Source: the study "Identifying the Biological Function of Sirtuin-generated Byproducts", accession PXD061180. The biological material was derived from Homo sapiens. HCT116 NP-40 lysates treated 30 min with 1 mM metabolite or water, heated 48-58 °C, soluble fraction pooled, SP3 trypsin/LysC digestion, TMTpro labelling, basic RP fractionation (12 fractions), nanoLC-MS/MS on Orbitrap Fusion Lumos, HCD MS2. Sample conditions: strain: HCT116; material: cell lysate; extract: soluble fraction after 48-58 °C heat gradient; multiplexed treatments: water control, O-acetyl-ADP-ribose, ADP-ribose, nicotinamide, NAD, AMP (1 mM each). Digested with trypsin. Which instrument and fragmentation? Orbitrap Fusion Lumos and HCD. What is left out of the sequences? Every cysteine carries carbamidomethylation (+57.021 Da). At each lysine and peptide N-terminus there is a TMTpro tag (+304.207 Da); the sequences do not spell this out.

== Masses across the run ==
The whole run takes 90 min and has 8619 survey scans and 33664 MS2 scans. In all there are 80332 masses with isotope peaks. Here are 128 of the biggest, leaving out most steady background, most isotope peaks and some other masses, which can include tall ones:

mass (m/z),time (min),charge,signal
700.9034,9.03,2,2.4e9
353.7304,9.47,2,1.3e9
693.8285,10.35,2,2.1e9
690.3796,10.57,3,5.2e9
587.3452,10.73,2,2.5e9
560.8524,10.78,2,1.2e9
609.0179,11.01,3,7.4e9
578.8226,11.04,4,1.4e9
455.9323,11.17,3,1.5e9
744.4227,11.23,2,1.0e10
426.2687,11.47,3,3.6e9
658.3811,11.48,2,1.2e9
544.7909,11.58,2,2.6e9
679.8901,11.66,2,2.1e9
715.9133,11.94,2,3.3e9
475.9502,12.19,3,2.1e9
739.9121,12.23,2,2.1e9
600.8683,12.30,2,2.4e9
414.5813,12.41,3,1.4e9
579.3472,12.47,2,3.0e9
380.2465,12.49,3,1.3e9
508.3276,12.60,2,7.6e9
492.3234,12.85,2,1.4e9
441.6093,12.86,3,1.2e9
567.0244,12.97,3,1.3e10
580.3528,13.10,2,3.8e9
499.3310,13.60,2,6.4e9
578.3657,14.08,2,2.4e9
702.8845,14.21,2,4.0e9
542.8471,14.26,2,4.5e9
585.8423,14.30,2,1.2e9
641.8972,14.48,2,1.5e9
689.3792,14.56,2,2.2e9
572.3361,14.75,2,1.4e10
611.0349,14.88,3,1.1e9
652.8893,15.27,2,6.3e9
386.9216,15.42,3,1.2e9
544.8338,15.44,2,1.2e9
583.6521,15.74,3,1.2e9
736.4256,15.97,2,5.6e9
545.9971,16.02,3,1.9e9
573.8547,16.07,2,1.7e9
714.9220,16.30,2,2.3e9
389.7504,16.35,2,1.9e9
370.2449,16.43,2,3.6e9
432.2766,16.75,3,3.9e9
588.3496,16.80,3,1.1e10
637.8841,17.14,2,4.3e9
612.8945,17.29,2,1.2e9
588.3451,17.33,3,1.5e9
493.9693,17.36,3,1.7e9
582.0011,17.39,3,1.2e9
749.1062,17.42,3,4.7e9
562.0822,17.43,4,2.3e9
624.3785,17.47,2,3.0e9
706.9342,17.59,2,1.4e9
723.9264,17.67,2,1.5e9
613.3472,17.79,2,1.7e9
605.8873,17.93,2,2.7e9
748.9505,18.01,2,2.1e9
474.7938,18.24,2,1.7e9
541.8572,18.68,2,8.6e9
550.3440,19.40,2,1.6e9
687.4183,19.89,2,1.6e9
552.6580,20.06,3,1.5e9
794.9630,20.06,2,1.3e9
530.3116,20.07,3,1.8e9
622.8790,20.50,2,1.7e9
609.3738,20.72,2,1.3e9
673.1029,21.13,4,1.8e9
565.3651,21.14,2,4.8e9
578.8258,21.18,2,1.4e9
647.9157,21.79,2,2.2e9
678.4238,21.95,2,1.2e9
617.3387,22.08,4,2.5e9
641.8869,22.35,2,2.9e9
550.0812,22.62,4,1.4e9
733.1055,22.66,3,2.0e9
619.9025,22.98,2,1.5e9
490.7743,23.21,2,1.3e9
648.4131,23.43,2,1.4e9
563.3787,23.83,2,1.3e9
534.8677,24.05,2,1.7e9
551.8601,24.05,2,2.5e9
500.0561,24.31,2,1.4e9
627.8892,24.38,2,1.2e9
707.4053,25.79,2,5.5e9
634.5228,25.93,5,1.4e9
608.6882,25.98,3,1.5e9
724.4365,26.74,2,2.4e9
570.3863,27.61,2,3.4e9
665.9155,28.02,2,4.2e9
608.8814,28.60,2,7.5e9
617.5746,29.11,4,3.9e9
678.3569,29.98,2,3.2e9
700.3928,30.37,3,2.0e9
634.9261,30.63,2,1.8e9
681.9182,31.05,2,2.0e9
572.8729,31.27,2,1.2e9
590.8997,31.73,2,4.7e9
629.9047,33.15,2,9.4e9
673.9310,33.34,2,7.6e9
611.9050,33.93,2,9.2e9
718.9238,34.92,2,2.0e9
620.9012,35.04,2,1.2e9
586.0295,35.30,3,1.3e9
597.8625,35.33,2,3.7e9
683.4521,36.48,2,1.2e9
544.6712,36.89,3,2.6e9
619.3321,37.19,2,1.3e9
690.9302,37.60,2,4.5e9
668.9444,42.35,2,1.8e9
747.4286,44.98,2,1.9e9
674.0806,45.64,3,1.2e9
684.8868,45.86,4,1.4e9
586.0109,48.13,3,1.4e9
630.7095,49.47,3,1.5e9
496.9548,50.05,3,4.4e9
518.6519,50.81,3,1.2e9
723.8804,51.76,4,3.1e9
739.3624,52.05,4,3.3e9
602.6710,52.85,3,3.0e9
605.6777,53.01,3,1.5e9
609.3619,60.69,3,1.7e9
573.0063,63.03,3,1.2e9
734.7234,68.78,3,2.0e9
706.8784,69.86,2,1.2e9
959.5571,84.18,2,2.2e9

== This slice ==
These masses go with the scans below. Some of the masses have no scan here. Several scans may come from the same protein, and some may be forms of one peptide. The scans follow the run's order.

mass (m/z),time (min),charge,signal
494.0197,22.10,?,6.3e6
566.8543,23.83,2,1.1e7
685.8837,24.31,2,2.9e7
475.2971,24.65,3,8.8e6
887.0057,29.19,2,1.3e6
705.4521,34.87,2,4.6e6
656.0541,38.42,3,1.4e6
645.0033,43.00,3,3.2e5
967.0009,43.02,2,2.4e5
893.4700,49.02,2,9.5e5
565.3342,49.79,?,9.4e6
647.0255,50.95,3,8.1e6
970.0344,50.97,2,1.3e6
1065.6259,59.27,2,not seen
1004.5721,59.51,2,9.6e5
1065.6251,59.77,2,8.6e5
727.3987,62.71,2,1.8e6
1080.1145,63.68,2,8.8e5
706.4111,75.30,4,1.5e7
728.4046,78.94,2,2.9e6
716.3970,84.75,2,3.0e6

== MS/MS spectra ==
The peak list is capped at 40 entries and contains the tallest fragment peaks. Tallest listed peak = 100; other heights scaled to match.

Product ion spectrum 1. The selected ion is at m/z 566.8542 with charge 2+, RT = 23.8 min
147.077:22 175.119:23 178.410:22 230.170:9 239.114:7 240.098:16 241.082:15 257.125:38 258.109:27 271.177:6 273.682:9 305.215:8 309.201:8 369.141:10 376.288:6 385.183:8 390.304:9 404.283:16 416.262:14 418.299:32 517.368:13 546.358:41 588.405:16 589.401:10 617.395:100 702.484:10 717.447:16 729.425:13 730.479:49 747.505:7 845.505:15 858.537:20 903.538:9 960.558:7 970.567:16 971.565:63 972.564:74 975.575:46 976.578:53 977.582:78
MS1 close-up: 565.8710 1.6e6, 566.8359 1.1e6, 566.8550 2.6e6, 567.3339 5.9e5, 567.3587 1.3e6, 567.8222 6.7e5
Peaks accounted for: 175.119 y_1 | 416.262 y_3 | 729.425 y_6 | 404.283 b_1 | 517.368 b_2 | 588.405 b_3 | 717.447 b_4 | 845.505 b_5 | 271.177 y_2-NH3 | 376.288 a_1 | 305.215 cleaved tag
Proposed peptide: VLAEQLR
Confidence: high
From: RecQ-mediated genome instability protein 2 (RMI2, Q96E14)

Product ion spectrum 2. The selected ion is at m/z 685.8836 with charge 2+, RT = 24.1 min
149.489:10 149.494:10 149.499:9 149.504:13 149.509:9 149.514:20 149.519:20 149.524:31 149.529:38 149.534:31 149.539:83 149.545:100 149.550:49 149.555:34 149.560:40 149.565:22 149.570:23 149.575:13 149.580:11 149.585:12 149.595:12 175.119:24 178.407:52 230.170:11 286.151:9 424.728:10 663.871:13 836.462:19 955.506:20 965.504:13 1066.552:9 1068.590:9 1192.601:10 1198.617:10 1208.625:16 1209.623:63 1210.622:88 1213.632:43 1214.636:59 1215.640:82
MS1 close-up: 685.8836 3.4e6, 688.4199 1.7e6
Peaks accounted for: 175.119 y_1 | 836.462 y_7 | 965.504 y_8 | 955.506 b_6 | 1068.590 b_7 | 286.151 y_2-NH3
Proposed peptide: TEFTTALQR
Confidence: high
From: Hepatocyte growth factor receptor (MET, P08581)

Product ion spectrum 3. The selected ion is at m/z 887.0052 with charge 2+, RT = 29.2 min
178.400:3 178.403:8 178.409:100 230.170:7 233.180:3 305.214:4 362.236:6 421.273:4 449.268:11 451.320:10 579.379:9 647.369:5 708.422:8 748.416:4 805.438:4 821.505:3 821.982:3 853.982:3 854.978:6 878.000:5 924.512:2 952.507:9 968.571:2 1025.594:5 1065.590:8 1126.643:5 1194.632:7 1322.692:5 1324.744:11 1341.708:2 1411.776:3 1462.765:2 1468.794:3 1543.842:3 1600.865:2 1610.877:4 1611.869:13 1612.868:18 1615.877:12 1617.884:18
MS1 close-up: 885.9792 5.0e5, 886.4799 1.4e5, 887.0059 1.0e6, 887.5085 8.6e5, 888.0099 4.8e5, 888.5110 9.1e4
Peaks accounted for: 451.320 y_1 | 579.379 y_2 | 708.422 y_3 | 821.505 y_4 | 968.571 y_5 | 1025.594 y_6 | 1126.643 y_7 | 1324.744 y_9 | 1411.776 y_10 | 362.236 b_1 | 449.268 b_2 | 647.369 b_4 | 748.416 b_5 | 805.438 b_6 | 952.507 b_7 | 1065.590 b_8 | 1194.632 b_9 | 1322.692 b_10 | 421.273 a_2 | 924.512 a_7 | 878.000 prec-H2O++ | 305.214 cleaved tag
Proposed peptide: GSPTTGFIEQK
Confidence: very high
From: Protein FAM83H (FAM83H, Q6ZRV2)

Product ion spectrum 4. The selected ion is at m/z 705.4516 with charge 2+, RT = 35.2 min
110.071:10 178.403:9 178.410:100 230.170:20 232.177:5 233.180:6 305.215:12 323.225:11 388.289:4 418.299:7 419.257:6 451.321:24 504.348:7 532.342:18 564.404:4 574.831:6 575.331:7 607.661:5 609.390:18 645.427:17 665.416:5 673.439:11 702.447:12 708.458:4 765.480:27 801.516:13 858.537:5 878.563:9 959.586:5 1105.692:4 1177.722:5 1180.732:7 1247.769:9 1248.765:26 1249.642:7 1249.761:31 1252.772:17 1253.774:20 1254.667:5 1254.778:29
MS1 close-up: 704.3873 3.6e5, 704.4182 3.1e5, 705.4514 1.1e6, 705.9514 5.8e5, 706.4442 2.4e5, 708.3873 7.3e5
Peaks accounted for: 451.321 y_1 | 609.390 y_3 | 708.458 y_4 | 765.480 y_5 | 878.563 y_6 | 419.257 b_2 | 532.342 b_3 | 645.427 b_4 | 702.447 b_5 | 801.516 b_6 | 858.537 b_7 | 959.586 b_8 | 504.348 a_3 | 305.215 cleaved tag
Proposed peptide: GGLIGVGTK
Confidence: very high
From: Eukaryotic translation initiation factor 2 subunit 3B (EIF2S3B, Q2VIR3) (or a close relative)

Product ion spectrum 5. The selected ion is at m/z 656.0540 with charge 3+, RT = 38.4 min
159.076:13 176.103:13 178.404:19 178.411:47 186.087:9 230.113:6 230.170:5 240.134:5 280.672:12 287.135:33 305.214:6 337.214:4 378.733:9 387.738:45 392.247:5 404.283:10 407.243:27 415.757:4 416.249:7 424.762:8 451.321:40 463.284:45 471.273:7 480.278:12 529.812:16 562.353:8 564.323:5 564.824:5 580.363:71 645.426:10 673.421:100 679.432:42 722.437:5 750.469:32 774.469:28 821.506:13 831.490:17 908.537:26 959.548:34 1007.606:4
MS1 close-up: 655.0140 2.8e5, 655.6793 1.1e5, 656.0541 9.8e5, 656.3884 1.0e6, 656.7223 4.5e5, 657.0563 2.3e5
Peaks accounted for: 451.321 y_1 | 580.363 y_2 | 679.432 y_3 | 750.469 y_4 | 821.506 y_5 | 908.537 y_6 | 1007.606 y_7 | 392.247 b_1 | 463.284 b_2 | 673.421 b_4 | 774.469 b_5 | 831.490 b_6 | 959.548 b_7 | 562.353 y_2-H2O | 645.426 a_4 | 159.076 TG internal | 186.087 GQ internal | 230.113 SAA internal | 287.135 TGQ internal | 305.214 cleaved tag
Proposed peptide: SAPITGQVSAAVEK
Confidence: very high
From: Methyl-CpG-binding domain protein 2 (MBD2, Q9UBB5)

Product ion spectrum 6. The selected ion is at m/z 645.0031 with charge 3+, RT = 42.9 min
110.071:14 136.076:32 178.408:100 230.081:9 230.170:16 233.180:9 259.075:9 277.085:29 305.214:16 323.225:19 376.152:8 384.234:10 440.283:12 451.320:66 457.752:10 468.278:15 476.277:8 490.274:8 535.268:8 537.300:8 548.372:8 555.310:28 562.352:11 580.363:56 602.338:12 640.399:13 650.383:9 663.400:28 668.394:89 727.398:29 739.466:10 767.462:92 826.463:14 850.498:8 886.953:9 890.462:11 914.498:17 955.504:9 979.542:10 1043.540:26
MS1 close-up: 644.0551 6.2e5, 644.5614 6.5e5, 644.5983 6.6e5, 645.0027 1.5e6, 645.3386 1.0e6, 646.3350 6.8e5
Peaks accounted for: 451.320 y_1 | 580.363 y_2 | 727.398 y_3 | 890.462 y_4 | 468.278 b_1 | 555.310 b_2 | 668.394 b_3 | 767.462 b_4 | 914.498 b_5 | 1043.540 b_6 | 562.352 y_2-H2O | 663.400 y_3-CH4SO | 826.463 y_4-CH4SO | 955.504 y_5-CH4SO | 537.300 b_2-H2O | 650.383 b_3-H2O | 850.498 b_5-CH4SO | 979.542 b_6-CH4SO | 440.283 a_1 | 640.399 a_3 | 739.466 a_4 | 259.075 M[Oxidation]E-H2O internal | 277.085 M[Oxidation]E internal | 376.152 VM[Oxidation]E internal | 136.076 Imm-Y | 305.214 cleaved tag
Proposed peptide: YSLVM[Oxidation]EYM[Oxidation]EK
Confidence: very high
From: Receptor-interacting serine/threonine-protein kinase 1 (RIPK1, Q13546)

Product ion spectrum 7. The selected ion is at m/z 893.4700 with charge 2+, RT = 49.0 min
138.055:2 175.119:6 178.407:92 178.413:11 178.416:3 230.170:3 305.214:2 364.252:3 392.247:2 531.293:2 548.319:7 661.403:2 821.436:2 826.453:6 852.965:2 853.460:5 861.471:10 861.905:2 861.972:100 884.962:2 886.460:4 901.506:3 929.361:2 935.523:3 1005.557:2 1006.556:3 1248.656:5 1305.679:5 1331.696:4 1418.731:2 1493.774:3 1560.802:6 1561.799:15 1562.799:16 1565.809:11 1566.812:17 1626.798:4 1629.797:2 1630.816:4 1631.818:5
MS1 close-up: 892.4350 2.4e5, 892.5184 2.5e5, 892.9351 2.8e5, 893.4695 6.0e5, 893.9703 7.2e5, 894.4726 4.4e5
Peaks accounted for: 175.119 y_1 | 548.319 y_4 | 661.403 y_5 | 821.436 y_6 | 1005.557 y_8 | 392.247 b_1 | 531.293 y_4-NH3 | 901.506 b_6-CH4SO | 364.252 a_1 | 861.471 prec-CH4SO++ | 884.962 prec-NH3++ | 305.214 cleaved tag
Proposed peptide: SM[Oxidation]NQAICIPLYR
Confidence: high
From: Anaphase-promoting complex subunit 4 (ANAPC4, Q9UJX5)

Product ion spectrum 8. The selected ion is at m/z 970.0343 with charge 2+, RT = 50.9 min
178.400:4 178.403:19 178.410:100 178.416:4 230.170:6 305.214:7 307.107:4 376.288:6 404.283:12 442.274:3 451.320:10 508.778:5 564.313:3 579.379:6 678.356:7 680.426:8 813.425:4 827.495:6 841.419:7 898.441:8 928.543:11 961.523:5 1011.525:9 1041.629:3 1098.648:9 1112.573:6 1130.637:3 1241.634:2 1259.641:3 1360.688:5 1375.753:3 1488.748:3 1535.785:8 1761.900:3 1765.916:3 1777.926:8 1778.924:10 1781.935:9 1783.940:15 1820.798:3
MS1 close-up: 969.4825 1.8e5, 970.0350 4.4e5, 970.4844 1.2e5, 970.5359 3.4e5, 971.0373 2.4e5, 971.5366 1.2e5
Peaks accounted for: 451.320 y_1 | 579.379 y_2 | 680.426 y_3 | 827.495 y_4 | 928.543 y_5 | 1041.629 y_6 | 1098.648 y_7 | 1375.753 y_9 | 1535.785 y_10 | 404.283 b_1 | 564.313 b_2 | 678.356 b_3 | 841.419 b_4 | 898.441 b_5 | 1011.525 b_6 | 1112.573 b_7 | 1259.641 b_8 | 1360.688 b_9 | 1488.748 b_10 | 1241.634 b_8-H2O | 376.288 a_1 | 813.425 a_4 | 961.523 prec-NH3++ | 305.214 cleaved tag
Proposed peptide: VCNYGLTFTQK
Confidence: very high
From: Non-selective voltage-gated ion channel VDAC3 (VDAC3, Q9Y277)

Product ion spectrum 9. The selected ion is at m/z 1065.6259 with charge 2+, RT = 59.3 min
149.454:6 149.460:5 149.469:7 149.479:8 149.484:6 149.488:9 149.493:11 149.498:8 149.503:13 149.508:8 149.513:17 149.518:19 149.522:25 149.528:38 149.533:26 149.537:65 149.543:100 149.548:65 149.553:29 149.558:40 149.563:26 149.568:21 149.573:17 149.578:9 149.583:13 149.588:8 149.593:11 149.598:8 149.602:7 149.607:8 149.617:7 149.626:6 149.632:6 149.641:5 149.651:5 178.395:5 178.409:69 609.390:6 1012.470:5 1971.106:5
Peaks accounted for: 609.390 y_3
Proposed peptide: TLNQNGYTLVITGK
Confidence: low
From: Hepatocyte growth factor receptor (MET, P08581), if the peptide is right

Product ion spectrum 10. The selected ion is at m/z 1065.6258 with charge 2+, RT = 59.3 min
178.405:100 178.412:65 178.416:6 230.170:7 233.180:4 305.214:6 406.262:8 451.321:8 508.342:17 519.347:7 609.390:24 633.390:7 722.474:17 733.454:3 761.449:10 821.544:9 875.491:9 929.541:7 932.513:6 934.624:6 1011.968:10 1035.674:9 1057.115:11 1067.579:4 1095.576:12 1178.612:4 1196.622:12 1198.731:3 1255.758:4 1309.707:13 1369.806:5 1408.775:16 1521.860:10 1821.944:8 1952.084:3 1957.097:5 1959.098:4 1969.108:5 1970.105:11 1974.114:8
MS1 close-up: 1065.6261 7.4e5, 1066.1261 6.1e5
Peaks accounted for: 451.321 y_1 | 508.342 y_2 | 609.390 y_3 | 722.474 y_4 | 821.544 y_5 | 934.624 y_6 | 1035.674 y_7 | 1198.731 y_8 | 1255.758 y_9 | 1369.806 y_10 | 406.262 b_1 | 519.347 b_2 | 633.390 b_3 | 761.449 b_4 | 875.491 b_5 | 932.513 b_6 | 1095.576 b_7 | 1196.622 b_8 | 1309.707 b_9 | 1408.775 b_10 | 1521.860 b_11 | 1178.612 b_8-H2O | 733.454 a_4 | 1067.579 a_7 | 1057.115 prec-NH3++ | 305.214 cleaved tag
Proposed peptide: TLNQNGYTLVITGK
Confidence: very high
From: Hepatocyte growth factor receptor (MET, P08581)

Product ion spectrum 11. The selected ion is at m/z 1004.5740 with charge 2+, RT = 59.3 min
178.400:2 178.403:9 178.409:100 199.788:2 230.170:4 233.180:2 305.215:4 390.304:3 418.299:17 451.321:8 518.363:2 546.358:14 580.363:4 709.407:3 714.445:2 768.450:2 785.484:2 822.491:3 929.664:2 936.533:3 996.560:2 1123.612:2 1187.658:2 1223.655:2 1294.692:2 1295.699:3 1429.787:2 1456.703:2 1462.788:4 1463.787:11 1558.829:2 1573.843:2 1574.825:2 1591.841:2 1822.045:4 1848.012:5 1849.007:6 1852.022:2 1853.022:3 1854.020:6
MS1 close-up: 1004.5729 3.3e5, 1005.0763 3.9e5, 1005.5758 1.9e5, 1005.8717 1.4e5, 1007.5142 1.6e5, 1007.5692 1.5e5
Peaks accounted for: 451.321 y_1 | 580.363 y_2 | 709.407 y_3 | 822.491 y_4 | 936.533 y_5 | 1223.655 y_7 | 1294.692 y_8 | 1462.788 y_10 | 418.299 b_1 | 546.358 b_2 | 714.445 b_4 | 785.484 b_5 | 390.304 a_1 | 518.363 a_2 | 305.215 cleaved tag | 1295.699 y_8 iso1
Proposed peptide: LQPAATWNLEEK
Confidence: very high
From: F-BAR domain only protein 1 (FCHO1, O14526)

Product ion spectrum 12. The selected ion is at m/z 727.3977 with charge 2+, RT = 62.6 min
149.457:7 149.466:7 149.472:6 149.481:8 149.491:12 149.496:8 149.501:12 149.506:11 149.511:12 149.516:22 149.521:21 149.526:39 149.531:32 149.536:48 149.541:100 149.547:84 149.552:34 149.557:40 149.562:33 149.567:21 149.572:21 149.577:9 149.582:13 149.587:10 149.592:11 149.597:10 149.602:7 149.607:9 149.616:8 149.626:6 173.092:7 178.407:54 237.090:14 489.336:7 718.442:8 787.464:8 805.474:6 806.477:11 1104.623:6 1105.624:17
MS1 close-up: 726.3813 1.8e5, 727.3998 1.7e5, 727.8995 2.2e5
Peaks accounted for: 237.090 y_2 | 489.336 b_2 | 718.442 b_5 | 805.474 b_6 | 1104.623 b_9 | 173.092 y_2-CH4SO | 787.464 b_6-H2O
Proposed peptide: AITGASLADIM[Oxidation]A
Confidence: moderate
From: Large ribosomal subunit protein eL24 (RPL24, P83731), if the peptide is right

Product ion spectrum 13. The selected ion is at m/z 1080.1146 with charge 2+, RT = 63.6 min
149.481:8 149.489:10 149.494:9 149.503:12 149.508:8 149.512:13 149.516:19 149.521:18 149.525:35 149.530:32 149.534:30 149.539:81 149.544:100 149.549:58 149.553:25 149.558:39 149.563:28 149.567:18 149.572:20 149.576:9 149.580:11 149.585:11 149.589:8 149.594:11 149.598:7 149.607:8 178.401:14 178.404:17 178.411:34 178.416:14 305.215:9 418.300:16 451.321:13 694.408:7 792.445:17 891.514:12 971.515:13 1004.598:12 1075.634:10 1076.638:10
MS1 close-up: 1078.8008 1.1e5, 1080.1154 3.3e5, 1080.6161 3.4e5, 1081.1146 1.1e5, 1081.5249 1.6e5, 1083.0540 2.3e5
Peaks accounted for: 451.321 y_1 | 694.408 y_3 | 971.515 y_5 | 418.300 b_1 | 792.445 b_5 | 891.514 b_6 | 1004.598 b_7 | 1075.634 b_8 | 305.215 cleaved tag | 1076.638 b_8 iso1
Proposed peptide: LTTGDVIAINYNEK
Confidence: high
From: Ubiquitin recognition factor in ER-associated degradation protein 1 (UFD1, Q92890)

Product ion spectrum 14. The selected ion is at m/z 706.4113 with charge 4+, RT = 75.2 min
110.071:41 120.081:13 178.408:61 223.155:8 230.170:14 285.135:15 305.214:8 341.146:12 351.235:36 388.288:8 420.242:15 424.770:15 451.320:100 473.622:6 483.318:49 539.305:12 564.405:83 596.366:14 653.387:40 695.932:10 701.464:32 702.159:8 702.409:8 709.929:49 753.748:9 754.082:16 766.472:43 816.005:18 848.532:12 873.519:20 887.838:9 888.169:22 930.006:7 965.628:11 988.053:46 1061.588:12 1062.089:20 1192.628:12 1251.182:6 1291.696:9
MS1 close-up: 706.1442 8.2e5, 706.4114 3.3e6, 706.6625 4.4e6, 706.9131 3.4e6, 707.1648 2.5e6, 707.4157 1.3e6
Peaks accounted for: 451.320 y_1 | 564.405 y_2 | 701.464 y_3 | 351.235 y_3++ | 848.532 y_4 | 424.770 y_4++ | 539.305 y_6++ | 1192.628 y_7 | 1291.696 y_8 | 420.242 b_1 | 965.628 b_3 | 483.318 b_3++ | 596.366 b_5++ | 653.387 b_6++ | 709.929 b_7++ | 766.472 b_8++ | 816.005 b_9++ | 873.519 b_10++ | 988.053 b_12++ | 1061.588 b_13++ | 753.748 b_14+++ | 702.159 prec-NH3++++ | 285.135 FH internal | 341.146 PEN internal | 110.071 Imm-H | 120.081 Imm-F | 305.214 cleaved tag | 702.409 prec-NH3++++ iso1 | 754.082 b_14+++ iso1 | 1062.089 b_13++ iso1
Proposed peptide: DLKPENILVDNDFHIK
Confidence: very high
From: Receptor-interacting serine/threonine-protein kinase 1 (RIPK1, Q13546)

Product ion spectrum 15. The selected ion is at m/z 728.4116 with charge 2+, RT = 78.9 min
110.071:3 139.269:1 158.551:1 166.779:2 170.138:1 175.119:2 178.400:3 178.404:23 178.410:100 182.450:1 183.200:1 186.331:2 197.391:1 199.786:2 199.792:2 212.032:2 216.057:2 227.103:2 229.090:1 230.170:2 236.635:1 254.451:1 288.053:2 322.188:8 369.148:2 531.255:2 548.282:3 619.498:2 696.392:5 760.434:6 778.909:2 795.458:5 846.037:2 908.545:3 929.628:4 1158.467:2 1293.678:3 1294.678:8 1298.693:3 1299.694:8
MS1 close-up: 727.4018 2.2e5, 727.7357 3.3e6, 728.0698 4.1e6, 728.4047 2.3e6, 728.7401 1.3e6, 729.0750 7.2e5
Peaks accounted for: 175.119 y_1 | 322.188 y_2 | 548.282 y_4 | 760.434 y_6 | 696.392 b_3 | 795.458 b_4 | 908.545 b_5 | 531.255 y_4-NH3
Proposed peptide: YIDVLPEFR
Confidence: high
From: Hepatocyte growth factor receptor (MET, P08581)

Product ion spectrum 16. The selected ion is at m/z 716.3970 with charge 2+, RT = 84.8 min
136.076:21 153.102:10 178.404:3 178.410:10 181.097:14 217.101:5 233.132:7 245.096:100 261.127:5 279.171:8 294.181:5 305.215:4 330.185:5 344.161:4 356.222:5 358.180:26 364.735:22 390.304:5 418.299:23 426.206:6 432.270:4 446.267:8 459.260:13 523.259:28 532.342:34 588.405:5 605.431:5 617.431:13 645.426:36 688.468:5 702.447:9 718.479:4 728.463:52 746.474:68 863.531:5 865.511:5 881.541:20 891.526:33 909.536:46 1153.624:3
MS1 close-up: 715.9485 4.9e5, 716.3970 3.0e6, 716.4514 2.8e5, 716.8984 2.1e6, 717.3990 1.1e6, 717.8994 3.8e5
Peaks accounted for: 279.171 y_2 | 426.206 y_3 | 523.259 y_4 | 418.299 b_1 | 532.342 b_2 | 645.426 b_3 | 746.474 b_4 | 909.536 b_5 | 1153.624 b_7 | 459.260 y_4-CH4SO | 728.463 b_4-H2O | 891.526 b_5-H2O | 390.304 a_1 | 617.431 a_3 | 718.479 a_4 | 881.541 a_5 | 217.101 PM[Oxidation]-CO internal | 233.132 M[Oxidation]L-CO internal | 245.096 PM[Oxidation] internal | 261.127 M[Oxidation]L internal | 358.180 PM[Oxidation]L internal | 136.076 Imm-Y | 305.215 cleaved tag
Proposed peptide: LNITYPM[Oxidation]LF
Confidence: very high
From: Ubiquitin recognition factor in ER-associated degradation protein 1 (UFD1, Q92890)

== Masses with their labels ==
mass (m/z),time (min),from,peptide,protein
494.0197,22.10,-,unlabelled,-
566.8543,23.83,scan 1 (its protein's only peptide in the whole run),VLAEQLR,RMI2 (rests on one peptide)
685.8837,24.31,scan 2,TEFTTALQR,MET
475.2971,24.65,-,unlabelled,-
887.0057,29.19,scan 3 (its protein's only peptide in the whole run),GSPTTGFIEQK,FAM83H (rests on one peptide)
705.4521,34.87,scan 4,GGLIGVGTK,EIF2S3B (or a close relative)
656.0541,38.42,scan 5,SAPITGQVSAAVEK,MBD2
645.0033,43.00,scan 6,YSLVM[Oxidation]EYM[Oxidation]EK,RIPK1
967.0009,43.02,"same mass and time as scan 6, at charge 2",YSLVM[Oxidation]EYM[Oxidation]EK,RIPK1
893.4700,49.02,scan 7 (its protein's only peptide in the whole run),SM[Oxidation]NQAICIPLYR,ANAPC4 (rests on one peptide)
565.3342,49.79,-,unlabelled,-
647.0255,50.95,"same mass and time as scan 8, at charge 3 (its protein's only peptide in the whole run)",VCNYGLTFTQK,VDAC3 (rests on one peptide)
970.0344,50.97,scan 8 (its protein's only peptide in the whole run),VCNYGLTFTQK,VDAC3 (rests on one peptide)
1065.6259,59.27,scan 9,TLNQNGYTLVITGK (uncertain),"MET, if the peptide is right"
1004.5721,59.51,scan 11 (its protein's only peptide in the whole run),LQPAATWNLEEK,FCHO1 (rests on one peptide)
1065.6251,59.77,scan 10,TLNQNGYTLVITGK,MET
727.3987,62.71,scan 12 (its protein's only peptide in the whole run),AITGASLADIM[Oxidation]A (uncertain),"RPL24, if the peptide is right (rests on one peptide)"
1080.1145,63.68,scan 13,LTTGDVIAINYNEK,UFD1
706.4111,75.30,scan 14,DLKPENILVDNDFHIK,RIPK1
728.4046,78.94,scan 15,YIDVLPEFR,MET
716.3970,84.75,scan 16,LNITYPM[Oxidation]LF,UFD1

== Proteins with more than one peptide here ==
- Scans 2, 10 and 15: 3 peptides of Hepatocyte growth factor receptor (MET, P08581). These scans cover residues 234-242, 418-426 and 495-508 of its 1390 residues. Scan 9 may belong here too.
- Scans 6 and 14: 2 peptides of Receptor-interacting serine/threonine-protein kinase 1 (RIPK1, Q13546). These scans cover residues 88-97 and 138-153 of its 671 residues.
- Scans 13 and 16: 2 peptides of Ubiquitin recognition factor in ER-associated degradation protein 1 (UFD1, Q92890). These scans cover residues 59-67 and 152-165 of its 307 residues.